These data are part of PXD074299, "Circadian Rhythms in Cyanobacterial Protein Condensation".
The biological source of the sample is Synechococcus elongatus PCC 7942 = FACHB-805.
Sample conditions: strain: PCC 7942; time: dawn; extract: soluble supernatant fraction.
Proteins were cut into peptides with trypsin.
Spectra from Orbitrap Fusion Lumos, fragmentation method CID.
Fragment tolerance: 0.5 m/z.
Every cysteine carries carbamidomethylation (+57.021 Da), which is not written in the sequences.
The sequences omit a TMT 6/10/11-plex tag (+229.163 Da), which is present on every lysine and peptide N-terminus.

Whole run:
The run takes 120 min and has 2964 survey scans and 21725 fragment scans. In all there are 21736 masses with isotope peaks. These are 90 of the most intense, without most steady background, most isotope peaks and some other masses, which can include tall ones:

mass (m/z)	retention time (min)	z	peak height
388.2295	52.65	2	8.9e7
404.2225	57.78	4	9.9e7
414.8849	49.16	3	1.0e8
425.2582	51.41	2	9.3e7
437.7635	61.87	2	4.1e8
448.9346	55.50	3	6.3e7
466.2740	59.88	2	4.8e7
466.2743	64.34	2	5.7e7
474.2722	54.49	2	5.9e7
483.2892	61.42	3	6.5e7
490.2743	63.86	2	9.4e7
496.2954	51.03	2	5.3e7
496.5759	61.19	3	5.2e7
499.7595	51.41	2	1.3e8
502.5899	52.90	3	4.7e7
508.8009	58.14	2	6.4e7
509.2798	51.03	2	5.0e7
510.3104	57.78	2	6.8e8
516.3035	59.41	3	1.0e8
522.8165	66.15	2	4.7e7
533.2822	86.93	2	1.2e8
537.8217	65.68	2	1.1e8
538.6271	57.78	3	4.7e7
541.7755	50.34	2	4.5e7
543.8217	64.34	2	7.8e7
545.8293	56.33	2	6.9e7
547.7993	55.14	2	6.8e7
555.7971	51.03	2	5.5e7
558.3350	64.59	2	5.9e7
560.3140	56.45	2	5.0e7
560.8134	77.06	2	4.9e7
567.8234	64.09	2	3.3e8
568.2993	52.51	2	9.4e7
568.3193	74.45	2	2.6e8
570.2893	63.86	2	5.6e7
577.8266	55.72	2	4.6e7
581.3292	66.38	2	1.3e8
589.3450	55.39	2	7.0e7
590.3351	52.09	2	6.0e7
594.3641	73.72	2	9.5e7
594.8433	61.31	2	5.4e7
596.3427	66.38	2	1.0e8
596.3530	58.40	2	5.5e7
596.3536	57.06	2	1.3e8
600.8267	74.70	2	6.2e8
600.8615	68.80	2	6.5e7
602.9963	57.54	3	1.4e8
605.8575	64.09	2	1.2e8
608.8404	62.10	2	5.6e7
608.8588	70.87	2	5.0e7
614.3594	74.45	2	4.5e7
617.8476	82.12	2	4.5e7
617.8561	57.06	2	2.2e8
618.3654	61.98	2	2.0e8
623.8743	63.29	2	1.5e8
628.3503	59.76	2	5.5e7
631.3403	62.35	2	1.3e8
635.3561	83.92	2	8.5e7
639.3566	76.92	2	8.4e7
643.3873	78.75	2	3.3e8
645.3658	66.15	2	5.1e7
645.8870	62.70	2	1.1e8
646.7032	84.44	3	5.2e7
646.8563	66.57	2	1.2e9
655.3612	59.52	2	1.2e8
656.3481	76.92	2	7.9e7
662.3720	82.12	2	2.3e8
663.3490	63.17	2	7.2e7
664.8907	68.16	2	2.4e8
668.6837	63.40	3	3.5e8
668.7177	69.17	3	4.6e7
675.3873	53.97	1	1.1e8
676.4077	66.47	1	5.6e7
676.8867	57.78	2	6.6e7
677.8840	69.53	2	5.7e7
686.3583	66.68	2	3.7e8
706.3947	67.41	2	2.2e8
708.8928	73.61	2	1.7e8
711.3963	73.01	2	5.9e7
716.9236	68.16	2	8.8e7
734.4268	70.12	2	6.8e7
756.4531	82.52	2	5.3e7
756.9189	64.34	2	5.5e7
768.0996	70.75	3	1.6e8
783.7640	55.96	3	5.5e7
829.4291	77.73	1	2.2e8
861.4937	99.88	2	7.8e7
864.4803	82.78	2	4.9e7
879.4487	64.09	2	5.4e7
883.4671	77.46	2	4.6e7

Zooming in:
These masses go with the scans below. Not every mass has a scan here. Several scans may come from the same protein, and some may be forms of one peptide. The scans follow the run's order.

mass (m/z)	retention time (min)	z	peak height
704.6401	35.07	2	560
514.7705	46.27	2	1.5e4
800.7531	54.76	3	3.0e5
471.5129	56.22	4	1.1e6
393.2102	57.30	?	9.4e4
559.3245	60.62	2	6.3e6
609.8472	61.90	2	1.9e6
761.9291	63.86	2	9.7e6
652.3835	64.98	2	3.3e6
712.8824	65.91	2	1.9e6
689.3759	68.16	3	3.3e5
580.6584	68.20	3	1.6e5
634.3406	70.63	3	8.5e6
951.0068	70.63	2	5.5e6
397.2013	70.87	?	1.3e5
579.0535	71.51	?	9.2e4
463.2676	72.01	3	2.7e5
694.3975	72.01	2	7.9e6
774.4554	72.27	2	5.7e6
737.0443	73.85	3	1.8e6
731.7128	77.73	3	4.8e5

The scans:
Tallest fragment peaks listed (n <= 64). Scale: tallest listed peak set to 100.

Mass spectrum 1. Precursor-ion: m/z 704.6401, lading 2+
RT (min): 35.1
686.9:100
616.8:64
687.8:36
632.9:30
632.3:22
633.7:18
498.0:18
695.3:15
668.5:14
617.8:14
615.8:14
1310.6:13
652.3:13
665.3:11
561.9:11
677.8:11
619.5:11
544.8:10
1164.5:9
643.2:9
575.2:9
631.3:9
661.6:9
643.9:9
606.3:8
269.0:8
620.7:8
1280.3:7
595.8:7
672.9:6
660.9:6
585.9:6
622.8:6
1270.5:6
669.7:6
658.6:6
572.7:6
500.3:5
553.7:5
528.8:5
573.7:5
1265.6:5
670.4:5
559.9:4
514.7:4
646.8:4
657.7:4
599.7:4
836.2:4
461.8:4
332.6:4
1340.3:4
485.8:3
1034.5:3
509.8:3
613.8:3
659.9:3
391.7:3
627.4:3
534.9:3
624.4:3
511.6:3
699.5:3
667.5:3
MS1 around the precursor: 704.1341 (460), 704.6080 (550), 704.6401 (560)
Interpretation: no reliable match

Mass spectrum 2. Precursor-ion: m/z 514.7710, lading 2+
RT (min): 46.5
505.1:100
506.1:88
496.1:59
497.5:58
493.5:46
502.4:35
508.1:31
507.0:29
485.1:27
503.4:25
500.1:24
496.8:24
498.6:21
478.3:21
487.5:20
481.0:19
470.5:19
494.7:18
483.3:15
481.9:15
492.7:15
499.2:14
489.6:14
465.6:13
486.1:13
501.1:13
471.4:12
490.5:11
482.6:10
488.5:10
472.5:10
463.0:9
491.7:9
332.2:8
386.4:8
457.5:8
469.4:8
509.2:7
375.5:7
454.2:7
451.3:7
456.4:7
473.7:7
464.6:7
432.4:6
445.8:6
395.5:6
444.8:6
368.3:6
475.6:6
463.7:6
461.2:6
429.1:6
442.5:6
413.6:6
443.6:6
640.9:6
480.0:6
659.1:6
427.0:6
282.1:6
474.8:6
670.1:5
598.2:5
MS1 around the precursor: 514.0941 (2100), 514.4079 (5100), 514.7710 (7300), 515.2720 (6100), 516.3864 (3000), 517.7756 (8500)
Interpretation: unknown

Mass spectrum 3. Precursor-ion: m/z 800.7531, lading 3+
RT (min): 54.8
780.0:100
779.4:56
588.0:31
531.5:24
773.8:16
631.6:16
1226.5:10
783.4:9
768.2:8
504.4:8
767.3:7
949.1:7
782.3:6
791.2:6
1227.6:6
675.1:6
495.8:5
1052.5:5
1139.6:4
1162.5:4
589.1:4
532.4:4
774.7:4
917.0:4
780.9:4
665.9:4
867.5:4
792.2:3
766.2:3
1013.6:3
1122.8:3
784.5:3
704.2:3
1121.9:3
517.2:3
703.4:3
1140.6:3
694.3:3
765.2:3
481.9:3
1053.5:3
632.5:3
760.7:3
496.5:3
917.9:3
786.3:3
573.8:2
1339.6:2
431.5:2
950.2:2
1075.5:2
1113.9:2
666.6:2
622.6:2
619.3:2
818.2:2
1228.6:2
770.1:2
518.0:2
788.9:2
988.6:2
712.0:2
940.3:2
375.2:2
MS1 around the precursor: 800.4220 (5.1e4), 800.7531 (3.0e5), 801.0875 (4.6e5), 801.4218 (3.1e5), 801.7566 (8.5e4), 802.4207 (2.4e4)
Interpretation: KSSQTAISSGQTM[+15.9949]DETVR
Confidence: confident
Protein: Methyl-accepting chemotaxis sensory transducer with phytochrome sensor (Synpcc7942_0858, Q31PY1)
Explained peaks:
375.2 y3
504.4 y4
531.5 b6(2+)
588.0 b7(2+)
619.3 y5
631.6 b8(2+)
675.1 b9(2+)
766.2 y6
818.2 b12(2+)
867.5 y7
949.1 b14(2+)
1013.6 b15(2+)
1052.5 y9
1053.5 y9 isotope
1139.6 y10
1140.6 y10 isotope
1226.5 y11
1227.6 y11 isotope
1339.6 y12

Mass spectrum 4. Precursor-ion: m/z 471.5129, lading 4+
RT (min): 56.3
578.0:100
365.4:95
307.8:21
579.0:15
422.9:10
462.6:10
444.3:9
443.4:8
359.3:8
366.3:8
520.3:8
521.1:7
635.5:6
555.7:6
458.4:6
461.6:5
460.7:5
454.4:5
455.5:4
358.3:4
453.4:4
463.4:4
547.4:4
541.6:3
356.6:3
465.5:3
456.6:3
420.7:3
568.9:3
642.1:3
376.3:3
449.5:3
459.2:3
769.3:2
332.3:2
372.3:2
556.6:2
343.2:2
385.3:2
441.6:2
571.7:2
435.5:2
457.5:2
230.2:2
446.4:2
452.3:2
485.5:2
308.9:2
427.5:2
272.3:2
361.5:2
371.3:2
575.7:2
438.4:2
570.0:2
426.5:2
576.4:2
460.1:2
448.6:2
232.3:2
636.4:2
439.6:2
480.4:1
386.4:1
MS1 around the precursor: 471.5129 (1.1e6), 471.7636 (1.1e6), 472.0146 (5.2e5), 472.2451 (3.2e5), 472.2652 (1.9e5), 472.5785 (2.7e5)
Interpretation: RNTPLIDDDRPVSR
Confidence: confident
Protein: Ycf66-like protein (Synpcc7942_2015, Q31LM4)
Explained peaks:
307.8 y5(2+)
343.2 y3-18
365.4 y6(2+)
422.9 y7(2+)
458.4 y4
578.0 b8(2+)

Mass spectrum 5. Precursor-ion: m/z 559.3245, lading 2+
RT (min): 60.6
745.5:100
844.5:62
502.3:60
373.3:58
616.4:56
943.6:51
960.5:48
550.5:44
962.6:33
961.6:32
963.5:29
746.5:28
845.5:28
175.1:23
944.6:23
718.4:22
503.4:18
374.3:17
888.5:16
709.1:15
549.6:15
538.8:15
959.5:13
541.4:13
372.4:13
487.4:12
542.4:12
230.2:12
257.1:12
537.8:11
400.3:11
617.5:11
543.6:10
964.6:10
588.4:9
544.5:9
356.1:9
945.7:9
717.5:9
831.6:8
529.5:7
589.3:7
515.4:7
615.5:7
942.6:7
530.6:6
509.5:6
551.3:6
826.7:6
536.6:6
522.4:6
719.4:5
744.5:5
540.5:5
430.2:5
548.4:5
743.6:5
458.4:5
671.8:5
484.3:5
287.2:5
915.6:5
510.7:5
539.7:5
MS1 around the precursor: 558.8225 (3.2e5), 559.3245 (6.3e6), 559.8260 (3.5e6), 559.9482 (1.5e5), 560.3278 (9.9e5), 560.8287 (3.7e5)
Interpretation: GLSEEVVR
Confidence: confident
Protein: Iron-regulated ABC transporter membrane component SufB (Synpcc7942_1735, Q31MF4)
Explained peaks:
175.1 y1
257.1 y2-17
287.2 b1
372.4 a2
373.3 y3
374.3 y3 isotope
400.3 b2
484.3 y4-18
487.4 b3
502.3 y4
503.4 y4 isotope
550.5 precursor-18(2+)
588.4 a4
616.4 b4
617.5 b4 isotope
717.5 a5
718.4 y6
719.4 y6 isotope
745.5 b5
746.5 b5 isotope
831.6 y7
844.5 b6
845.5 b6 isotope
915.6 a7
943.6 b7
944.6 b7 isotope

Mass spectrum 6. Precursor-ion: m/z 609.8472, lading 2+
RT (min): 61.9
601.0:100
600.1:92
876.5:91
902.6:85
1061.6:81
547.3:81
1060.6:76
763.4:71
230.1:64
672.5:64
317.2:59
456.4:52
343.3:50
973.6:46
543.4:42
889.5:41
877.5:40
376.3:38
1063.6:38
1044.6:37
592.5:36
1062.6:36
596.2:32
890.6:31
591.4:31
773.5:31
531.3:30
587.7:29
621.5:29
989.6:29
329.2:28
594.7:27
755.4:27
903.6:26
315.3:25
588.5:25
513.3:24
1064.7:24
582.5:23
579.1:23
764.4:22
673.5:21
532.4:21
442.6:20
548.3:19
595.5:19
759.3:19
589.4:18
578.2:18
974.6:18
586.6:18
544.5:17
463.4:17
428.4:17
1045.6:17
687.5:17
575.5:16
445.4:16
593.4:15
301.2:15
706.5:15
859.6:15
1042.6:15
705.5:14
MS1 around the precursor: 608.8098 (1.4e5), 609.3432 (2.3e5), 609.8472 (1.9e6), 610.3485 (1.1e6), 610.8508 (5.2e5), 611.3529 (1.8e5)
Interpretation: LISETEAAR
Confidence: confident
Protein: Phosphate ABC transporter permease (Synpcc7942_2135, Q31LA4)
Explained peaks:
315.3 a1
317.2 y3
343.3 b1
428.4 a2
456.4 b2
543.4 b3
544.5 b3 isotope
547.3 y5
548.3 y5 isotope
601.0 precursor-18(2+)
672.5 b4
673.5 b4 isotope
763.4 y7
764.4 y7 isotope
773.5 b5
876.5 y8
877.5 y8 isotope
902.6 b6
903.6 b6 isotope
973.6 b7
974.6 b7 isotope
1044.6 b8
1045.6 b8 isotope

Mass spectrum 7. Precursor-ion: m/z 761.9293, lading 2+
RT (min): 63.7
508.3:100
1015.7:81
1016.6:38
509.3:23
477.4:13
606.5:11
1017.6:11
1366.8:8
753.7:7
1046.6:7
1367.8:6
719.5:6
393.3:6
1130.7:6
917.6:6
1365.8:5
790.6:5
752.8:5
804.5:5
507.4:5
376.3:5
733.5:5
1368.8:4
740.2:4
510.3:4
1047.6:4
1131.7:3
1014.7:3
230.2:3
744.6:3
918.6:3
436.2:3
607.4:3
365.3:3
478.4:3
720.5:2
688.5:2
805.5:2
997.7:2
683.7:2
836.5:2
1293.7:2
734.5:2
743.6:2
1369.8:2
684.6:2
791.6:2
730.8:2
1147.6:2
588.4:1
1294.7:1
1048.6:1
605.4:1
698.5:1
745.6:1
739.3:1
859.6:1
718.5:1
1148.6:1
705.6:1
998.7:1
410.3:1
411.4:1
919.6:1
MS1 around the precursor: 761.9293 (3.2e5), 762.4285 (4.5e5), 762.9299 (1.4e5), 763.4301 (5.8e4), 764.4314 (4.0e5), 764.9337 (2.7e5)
Interpretation: YDPQAIETK
Confidence: confident
Protein: Leucine--tRNA ligase (leuS, Q31LW9)
Explained peaks:
365.3 a1
376.3 y1
393.3 b1
477.4 y2
478.4 y2 isotope
508.3 b2
509.3 b2 isotope
605.4 b3
606.5 y3
607.4 y3 isotope
719.5 y4
720.5 y4 isotope
733.5 b4
734.5 b4 isotope
790.6 y5
791.6 y5 isotope
804.5 b5
805.5 b5 isotope
917.6 b6
997.7 y7-18
1015.7 y7
1016.6 y7 isotope
1046.6 b7
1047.6 b7 isotope
1147.6 b8
1148.6 b8 isotope

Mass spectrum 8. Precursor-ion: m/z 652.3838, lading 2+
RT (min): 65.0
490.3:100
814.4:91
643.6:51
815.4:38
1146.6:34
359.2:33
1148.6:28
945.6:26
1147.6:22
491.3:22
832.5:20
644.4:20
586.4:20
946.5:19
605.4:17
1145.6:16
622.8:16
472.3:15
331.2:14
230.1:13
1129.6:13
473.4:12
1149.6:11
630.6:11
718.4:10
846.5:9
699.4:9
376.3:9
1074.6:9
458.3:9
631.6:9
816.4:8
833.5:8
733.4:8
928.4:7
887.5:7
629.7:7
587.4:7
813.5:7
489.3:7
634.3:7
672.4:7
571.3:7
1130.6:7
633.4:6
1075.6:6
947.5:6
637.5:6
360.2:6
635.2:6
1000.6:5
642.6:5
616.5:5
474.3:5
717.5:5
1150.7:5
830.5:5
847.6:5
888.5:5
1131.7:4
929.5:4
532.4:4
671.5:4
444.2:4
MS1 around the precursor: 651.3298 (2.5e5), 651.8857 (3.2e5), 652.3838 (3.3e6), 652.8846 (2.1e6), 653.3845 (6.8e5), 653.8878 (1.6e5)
Interpretation: ELNLDNK
Confidence: confident
Protein: Translation initiation factor IF-2 (infB, Q31LL9)
Explained peaks:
331.2 a1
359.2 b1
360.2 b1 isotope
376.3 y1
472.3 b2
490.3 y2
491.3 y2 isotope
586.4 b3
605.4 y3
643.6 precursor-18(2+)
671.5 a4
699.4 b4
718.4 y4
814.4 b5
815.4 b5 isotope
832.5 y5
833.5 y5 isotope
945.6 y6
946.5 y6 isotope

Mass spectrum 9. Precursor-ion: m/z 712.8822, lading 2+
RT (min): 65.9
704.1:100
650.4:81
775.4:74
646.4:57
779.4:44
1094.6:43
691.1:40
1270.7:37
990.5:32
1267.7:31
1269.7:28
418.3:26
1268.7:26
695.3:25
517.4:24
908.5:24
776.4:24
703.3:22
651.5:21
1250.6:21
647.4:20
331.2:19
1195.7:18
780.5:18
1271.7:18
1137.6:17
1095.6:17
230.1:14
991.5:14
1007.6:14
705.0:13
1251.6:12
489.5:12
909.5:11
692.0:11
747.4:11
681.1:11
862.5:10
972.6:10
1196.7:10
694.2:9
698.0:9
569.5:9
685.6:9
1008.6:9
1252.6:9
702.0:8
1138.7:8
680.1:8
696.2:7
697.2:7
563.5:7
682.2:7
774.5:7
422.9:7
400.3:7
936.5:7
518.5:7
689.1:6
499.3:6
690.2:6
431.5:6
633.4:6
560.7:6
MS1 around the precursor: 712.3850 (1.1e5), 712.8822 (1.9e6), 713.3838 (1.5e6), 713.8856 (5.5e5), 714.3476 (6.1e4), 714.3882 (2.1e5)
Interpretation: TSVEESQFLR
Confidence: confident
Protein: Uncharacterized protein (SEA0044, Q8GIS8)
Explained peaks:
331.2 b1
400.3 b2-18
418.3 b2
489.5 a3
499.3 b3-18
517.4 b3
518.5 b3 isotope
563.5 y4
633.4 y5-17
646.4 b4
647.4 b4 isotope
650.4 y5
651.5 y5 isotope
704.1 precursor-18(2+)
747.4 a5
775.4 b5
776.4 b5 isotope
779.4 y6
780.5 y6 isotope
862.5 b6
908.5 y7
909.5 y7 isotope
990.5 b7
991.5 b7 isotope
1007.6 y8
1008.6 y8 isotope
1094.6 y9
1095.6 y9 isotope
1137.6 b8
1138.7 b8 isotope
1250.6 b9
1251.6 b9 isotope

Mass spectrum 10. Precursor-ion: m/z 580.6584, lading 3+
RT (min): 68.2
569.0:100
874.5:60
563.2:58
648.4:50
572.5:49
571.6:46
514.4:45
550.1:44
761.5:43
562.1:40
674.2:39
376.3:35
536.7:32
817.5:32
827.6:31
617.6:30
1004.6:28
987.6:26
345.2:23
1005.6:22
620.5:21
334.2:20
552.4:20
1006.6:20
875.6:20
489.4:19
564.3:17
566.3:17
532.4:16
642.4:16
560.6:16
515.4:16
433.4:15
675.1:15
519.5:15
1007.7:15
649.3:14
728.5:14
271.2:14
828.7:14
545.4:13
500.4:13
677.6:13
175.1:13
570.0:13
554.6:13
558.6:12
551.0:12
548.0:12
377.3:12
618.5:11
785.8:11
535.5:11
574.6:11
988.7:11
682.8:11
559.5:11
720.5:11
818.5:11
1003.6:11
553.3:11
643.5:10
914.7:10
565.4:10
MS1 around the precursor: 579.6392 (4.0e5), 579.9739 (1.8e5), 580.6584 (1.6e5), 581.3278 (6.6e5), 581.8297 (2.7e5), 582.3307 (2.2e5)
Interpretation: no reliable match

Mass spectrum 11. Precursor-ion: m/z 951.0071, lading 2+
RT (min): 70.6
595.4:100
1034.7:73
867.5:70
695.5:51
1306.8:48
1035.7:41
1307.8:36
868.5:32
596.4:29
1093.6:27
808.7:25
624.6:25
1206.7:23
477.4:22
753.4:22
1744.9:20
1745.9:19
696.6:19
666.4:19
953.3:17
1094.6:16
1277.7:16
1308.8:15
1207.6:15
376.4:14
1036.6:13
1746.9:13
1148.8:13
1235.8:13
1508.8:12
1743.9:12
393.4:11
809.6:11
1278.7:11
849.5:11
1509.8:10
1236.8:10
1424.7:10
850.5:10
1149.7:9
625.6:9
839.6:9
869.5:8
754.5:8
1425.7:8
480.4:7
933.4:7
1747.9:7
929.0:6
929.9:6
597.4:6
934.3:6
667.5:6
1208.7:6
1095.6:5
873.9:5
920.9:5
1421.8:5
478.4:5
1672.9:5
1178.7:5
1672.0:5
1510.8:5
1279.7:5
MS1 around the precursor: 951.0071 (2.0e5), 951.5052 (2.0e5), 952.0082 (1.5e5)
Interpretation: YSDASNPEIAFTK
Confidence: confident
Protein: Leucine--tRNA ligase (leuS, Q31LW9)
Explained peaks:
376.4 y1
393.4 b1
477.4 y2
478.4 y2 isotope
480.4 b2
595.4 b3
596.4 b3 isotope
624.6 y3
625.6 y3 isotope
666.4 b4
667.5 b4 isotope
695.5 y4
696.6 y4 isotope
753.4 b5
754.5 b5 isotope
808.7 y5
809.6 y5 isotope
849.5 b6-18
867.5 b6
868.5 b6 isotope
1034.7 y7
1035.7 y7 isotope
1093.6 b8
1094.6 b8 isotope
1148.8 y8
1149.7 y8 isotope
1178.7 a9
1206.7 b9
1207.6 b9 isotope
1235.8 y9
1236.8 y9 isotope
1277.7 b10
1278.7 b10 isotope
1306.8 y10
1307.8 y10 isotope
1421.8 y11
1424.7 b11
1425.7 b11 isotope
1508.8 y12 or b12-17

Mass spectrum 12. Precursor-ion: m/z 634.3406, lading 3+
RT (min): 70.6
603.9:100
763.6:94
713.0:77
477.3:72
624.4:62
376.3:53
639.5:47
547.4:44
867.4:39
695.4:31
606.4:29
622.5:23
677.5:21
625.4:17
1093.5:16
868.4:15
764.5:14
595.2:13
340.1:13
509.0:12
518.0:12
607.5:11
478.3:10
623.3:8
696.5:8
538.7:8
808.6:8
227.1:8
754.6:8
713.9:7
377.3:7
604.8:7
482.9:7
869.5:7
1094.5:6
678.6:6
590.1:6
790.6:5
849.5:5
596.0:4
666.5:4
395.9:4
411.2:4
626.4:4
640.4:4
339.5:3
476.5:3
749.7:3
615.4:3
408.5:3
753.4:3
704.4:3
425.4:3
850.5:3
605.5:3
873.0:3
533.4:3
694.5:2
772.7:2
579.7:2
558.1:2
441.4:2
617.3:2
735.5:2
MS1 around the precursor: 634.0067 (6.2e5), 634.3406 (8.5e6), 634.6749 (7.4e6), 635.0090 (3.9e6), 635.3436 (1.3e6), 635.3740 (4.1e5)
The same neutral mass as scan 11, at another charge and at about the same time. Shared peaks include that scan's b5, b6, b8, y1, y2, y3, y4 and y5.
Interpretation: YSDASNPEIAFTK
Confidence: confident
Protein: Leucine--tRNA ligase (leuS, Q31LW9)
Explained peaks:
376.3 y1
377.3 y1 isotope
477.3 y2
478.3 y2 isotope
482.9 b7(2+)
509.0 y7-18(2+)
518.0 y7(2+)
547.4 b8(2+)
595.2 b3
603.9 b9(2+)
606.4 y3-18
607.5 y3-18 isotope
624.4 y3
625.4 y3 isotope
639.5 b10(2+)
677.5 y4-18
678.6 y4-18 isotope
695.4 y4
696.5 y4 isotope
713.0 b11(2+)
753.4 b5
763.6 b12(2+)
790.6 y5-18
808.6 y5
867.4 b6
868.4 b6 isotope
1093.5 b8
1094.5 b8 isotope

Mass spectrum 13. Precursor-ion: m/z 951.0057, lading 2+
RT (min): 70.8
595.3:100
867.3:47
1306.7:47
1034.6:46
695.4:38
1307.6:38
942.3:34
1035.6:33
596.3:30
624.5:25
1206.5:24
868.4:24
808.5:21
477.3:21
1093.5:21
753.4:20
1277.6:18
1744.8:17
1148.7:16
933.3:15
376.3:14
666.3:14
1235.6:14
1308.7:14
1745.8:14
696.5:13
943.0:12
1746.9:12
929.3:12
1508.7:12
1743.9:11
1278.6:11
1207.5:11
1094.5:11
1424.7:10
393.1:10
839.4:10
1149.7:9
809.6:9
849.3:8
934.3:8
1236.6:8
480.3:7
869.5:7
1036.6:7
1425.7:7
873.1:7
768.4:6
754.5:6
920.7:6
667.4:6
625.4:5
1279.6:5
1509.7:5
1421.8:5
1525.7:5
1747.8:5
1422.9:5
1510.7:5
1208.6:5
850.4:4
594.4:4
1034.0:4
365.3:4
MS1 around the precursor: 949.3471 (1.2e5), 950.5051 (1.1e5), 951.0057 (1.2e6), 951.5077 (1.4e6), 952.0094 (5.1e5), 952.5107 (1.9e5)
Same precursor as scan 11 and at about the same time. The peaks in common include that scan's y3, y4, y5, y7, y8, y9, y10 and y11.
Interpretation: YSDASNPEIAFTK
Confidence: confident
Protein: Leucine--tRNA ligase (leuS, Q31LW9)
Explained peaks:
365.3 a1
376.3 y1
393.1 b1
477.3 y2
480.3 b2
595.3 b3
596.3 b3 isotope
624.5 y3
625.4 y3 isotope
666.3 b4
667.4 b4 isotope
695.4 y4
696.5 y4 isotope
753.4 b5
754.5 b5 isotope
808.5 y5
809.6 y5 isotope
839.4 a6
849.3 b6-18
867.3 b6
868.4 b6 isotope
920.7 y6-17
942.3 precursor-18(2+)
1034.6 y7
1035.6 y7 isotope
1093.5 b8
1094.5 b8 isotope
1148.7 y8
1149.7 y8 isotope
1206.5 b9
1207.5 b9 isotope
1235.6 y9
1236.6 y9 isotope
1277.6 b10
1278.6 b10 isotope
1306.7 y10
1307.6 y10 isotope
1421.8 y11
1422.9 y11 isotope
1424.7 b11
1425.7 b11 isotope
1508.7 b12-17 or y12
1525.7 b12

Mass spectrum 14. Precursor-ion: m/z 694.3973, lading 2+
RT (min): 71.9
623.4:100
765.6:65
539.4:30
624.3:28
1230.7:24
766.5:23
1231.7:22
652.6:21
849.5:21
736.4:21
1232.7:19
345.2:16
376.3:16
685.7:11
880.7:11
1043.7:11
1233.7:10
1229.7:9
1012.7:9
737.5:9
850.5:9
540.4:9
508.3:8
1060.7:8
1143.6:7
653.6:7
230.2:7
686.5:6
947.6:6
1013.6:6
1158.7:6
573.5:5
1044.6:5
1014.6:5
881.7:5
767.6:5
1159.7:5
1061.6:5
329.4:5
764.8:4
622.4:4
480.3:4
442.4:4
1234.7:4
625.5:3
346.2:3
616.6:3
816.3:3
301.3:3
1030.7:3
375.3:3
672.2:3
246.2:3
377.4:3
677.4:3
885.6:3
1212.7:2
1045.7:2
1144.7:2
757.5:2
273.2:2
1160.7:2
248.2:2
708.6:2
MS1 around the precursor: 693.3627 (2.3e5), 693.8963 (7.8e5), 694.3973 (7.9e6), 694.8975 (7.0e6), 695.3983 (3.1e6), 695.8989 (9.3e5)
Interpretation: DYDIIYK
Confidence: confident
Protein: Translation initiation factor IF-2 (infB, Q31LL9)
Explained peaks:
345.2 b1
376.3 y1
377.4 y1 isotope
480.3 a2
508.3 b2
539.4 y2
540.4 y2 isotope
623.4 b3
624.3 b3 isotope
652.6 y3
653.6 y3 isotope
685.7 precursor-18(2+)
736.4 b4
737.5 b4 isotope
765.6 y4
766.5 y4 isotope
849.5 b5
850.5 b5 isotope
880.7 y5
881.7 y5 isotope
1012.7 b6
1013.6 b6 isotope
1043.7 y6
1044.6 y6 isotope

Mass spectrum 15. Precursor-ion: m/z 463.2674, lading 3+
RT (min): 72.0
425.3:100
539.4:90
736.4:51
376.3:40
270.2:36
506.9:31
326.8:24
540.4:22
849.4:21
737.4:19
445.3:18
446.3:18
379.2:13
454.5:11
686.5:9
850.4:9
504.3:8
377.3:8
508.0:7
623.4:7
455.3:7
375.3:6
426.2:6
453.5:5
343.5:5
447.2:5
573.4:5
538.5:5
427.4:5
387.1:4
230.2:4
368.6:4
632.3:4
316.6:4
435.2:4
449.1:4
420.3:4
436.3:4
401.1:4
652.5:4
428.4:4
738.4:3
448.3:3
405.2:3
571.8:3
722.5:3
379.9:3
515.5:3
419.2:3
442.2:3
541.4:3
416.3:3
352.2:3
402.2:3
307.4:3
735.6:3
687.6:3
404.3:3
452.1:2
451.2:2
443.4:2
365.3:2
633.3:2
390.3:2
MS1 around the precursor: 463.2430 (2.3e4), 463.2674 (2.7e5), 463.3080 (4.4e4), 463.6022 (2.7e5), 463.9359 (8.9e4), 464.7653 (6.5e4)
Same neutral mass as scan 14, in a different charge state and at about the same time. Recurring here: that scan's b4, b5, y1, y2 and y3.
Interpretation: DYDIIYK
Confidence: confident
Protein: Translation initiation factor IF-2 (infB, Q31LL9)
Explained peaks:
270.2 y2(2+)
326.8 y3(2+)
376.3 y1
377.3 y1 isotope
425.3 b5(2+)
506.9 b6(2+)
539.4 y2
540.4 y2 isotope
652.5 y3
736.4 b4
737.4 b4 isotope
849.4 b5
850.4 b5 isotope

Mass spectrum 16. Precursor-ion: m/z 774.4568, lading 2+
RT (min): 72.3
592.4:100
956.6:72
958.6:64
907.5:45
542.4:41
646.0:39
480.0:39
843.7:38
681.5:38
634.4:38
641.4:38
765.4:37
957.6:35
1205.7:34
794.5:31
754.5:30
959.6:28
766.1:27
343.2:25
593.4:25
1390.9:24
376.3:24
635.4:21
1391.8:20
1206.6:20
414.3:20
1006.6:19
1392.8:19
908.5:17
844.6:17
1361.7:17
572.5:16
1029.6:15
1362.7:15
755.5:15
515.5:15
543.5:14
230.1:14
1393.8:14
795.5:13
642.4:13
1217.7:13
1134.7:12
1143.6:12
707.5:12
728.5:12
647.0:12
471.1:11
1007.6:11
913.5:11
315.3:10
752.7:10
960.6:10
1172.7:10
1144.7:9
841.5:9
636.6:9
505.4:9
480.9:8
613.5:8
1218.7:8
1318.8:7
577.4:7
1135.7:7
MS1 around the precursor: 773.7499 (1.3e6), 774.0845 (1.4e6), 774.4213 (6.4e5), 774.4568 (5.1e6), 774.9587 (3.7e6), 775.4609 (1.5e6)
Interpretation: IAQVLSDSEK
Confidence: confident
Protein: Allophycocyanin alpha-B chain (syc1273_d, P11390)
Explained peaks:
315.3 a1
343.2 b1
376.3 y1
414.3 b2
505.4 y2
542.4 b3
543.5 b3 isotope
592.4 y3
593.4 y3 isotope
613.5 a4
641.4 b4
642.4 b4 isotope
707.5 y4
754.5 b5
755.5 b5 isotope
765.4 precursor-18(2+)
794.5 y5
795.5 y5 isotope
841.5 b6
907.5 y6
908.5 y6 isotope
956.6 b7
957.6 b7 isotope
1006.6 y7
1007.6 y7 isotope
1134.7 y8
1135.7 y8 isotope
1172.7 b9
1205.7 y9
1206.6 y9 isotope

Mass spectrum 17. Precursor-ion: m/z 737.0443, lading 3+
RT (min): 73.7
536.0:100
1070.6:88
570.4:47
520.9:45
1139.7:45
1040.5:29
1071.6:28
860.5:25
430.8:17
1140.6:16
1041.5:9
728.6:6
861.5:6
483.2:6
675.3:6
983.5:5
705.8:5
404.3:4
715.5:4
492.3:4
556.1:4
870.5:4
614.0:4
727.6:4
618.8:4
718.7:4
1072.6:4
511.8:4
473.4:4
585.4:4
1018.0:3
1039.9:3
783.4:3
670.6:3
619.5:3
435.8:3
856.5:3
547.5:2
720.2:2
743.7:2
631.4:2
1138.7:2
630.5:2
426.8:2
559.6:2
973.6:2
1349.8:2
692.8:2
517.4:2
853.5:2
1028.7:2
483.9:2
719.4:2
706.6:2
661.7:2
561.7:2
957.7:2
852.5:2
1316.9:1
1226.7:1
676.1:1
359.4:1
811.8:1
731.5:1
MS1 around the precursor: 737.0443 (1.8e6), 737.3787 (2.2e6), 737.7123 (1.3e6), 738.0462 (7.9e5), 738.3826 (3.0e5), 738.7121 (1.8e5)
Interpretation: EM[+15.9949]YNSLGVPLPGM[+15.9949]AEAIR
Confidence: confident
Protein: Allophycocyanin alpha-B chain (syc1273_d, P11390)
Explained peaks:
430.8 y8(2+)
520.9 b7(2+)
536.0 y10(2+)
570.4 b8(2+)
585.4 y11(2+)
614.0 y12(2+)
670.6 y13(2+)
675.3 b10(2+)
783.4 b4
860.5 y8
870.5 b5
983.5 b6
1018.0 b17(2+)
1040.5 b7
1041.5 b7 isotope
1070.6 y10
1071.6 y10 isotope
1139.7 b8
1140.6 b8 isotope
1226.7 y12

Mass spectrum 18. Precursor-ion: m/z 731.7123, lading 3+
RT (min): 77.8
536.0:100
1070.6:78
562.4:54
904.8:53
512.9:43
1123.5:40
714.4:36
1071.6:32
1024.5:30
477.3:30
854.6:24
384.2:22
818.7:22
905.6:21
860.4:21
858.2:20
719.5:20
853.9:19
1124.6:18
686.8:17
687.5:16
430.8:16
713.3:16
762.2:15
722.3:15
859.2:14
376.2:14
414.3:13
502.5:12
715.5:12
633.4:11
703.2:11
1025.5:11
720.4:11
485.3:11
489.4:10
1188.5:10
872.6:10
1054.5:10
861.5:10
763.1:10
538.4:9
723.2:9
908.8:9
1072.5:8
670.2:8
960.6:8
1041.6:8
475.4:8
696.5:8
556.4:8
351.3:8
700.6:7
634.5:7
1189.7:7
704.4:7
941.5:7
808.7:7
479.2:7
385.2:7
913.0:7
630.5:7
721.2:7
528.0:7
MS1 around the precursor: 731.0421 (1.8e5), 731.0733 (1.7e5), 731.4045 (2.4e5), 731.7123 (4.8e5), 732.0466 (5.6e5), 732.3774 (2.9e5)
Against scan 17, the neutral mass is about 16.00 Da lighter. Recurring here: scan 17's y8, y8(2+), y10, y10(2+) and y13(2+). Moved by the same mass, divided by the ion's charge: scan 17's b7 to 1024.5, b7(2+) to 512.9, b8 to 1123.5, b8(2+) to 562.4.
Interpretation: EMYNSLGVPLPGM[+15.9949]AEAIR
Confidence: fairly confident
Protein: Allophycocyanin alpha-B chain (syc1273_d, P11390)
Explained peaks:
430.8 y8(2+)
512.9 b7(2+)
536.0 y10(2+)
562.4 b8(2+)
670.2 y13(2+)
714.4 y14(2+)
853.9 b14(2+)
860.4 y8
861.5 y8 isotope
1024.5 b7
1025.5 b7 isotope
1070.6 y10
1071.6 y10 isotope
1123.5 b8
1124.6 b8 isotope

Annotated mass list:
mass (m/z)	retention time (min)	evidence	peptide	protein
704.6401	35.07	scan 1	unknown	-
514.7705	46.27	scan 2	unknown	-
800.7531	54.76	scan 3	KSSQTAISSGQTM[+15.9949]DETVR	Methyl-accepting chemotaxis sensory transducer with phytochrome sensor (Q31PY1)
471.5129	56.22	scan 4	RNTPLIDDDRPVSR	Ycf66-like protein (Q31LM4)
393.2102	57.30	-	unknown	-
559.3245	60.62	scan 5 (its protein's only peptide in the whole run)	GLSEEVVR	Iron-regulated ABC transporter membrane component SufB (Q31MF4) (rests on one peptide)
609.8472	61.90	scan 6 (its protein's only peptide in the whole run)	LISETEAAR	Phosphate ABC transporter permease (Q31LA4) (rests on one peptide)
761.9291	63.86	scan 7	YDPQAIETK	leuS
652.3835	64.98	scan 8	ELNLDNK	infB
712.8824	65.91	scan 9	TSVEESQFLR	Uncharacterized protein (Q8GIS8)
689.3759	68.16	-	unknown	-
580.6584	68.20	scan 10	unknown	-
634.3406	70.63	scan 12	YSDASNPEIAFTK	leuS
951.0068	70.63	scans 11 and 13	YSDASNPEIAFTK	leuS
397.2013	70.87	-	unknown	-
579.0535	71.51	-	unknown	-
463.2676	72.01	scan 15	DYDIIYK	infB
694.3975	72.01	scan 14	DYDIIYK	infB
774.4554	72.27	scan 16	IAQVLSDSEK	syc1273_d
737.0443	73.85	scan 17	EM[+15.9949]YNSLGVPLPGM[+15.9949]AEAIR	syc1273_d
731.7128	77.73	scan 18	EMYNSLGVPLPGM[+15.9949]AEAIR	syc1273_d

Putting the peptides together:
- Scans 7, 11, 12 and 13: 2 peptides of Leucine--tRNA ligase (leuS, Q31LW9). These scans cover residues 21-29 and 523-535 of its 865 residues.
- Scans 8, 14 and 15: 2 peptides of Translation initiation factor IF-2 (infB, Q31LL9). These scans cover residues 14-20 and 907-913 of its 1030 residues.
- Scans 16, 17 and 18: 2 peptides of Allophycocyanin alpha-B chain (syc1273_d, P11390). These scans cover residues 39-48 and 114-131 of its 163 residues.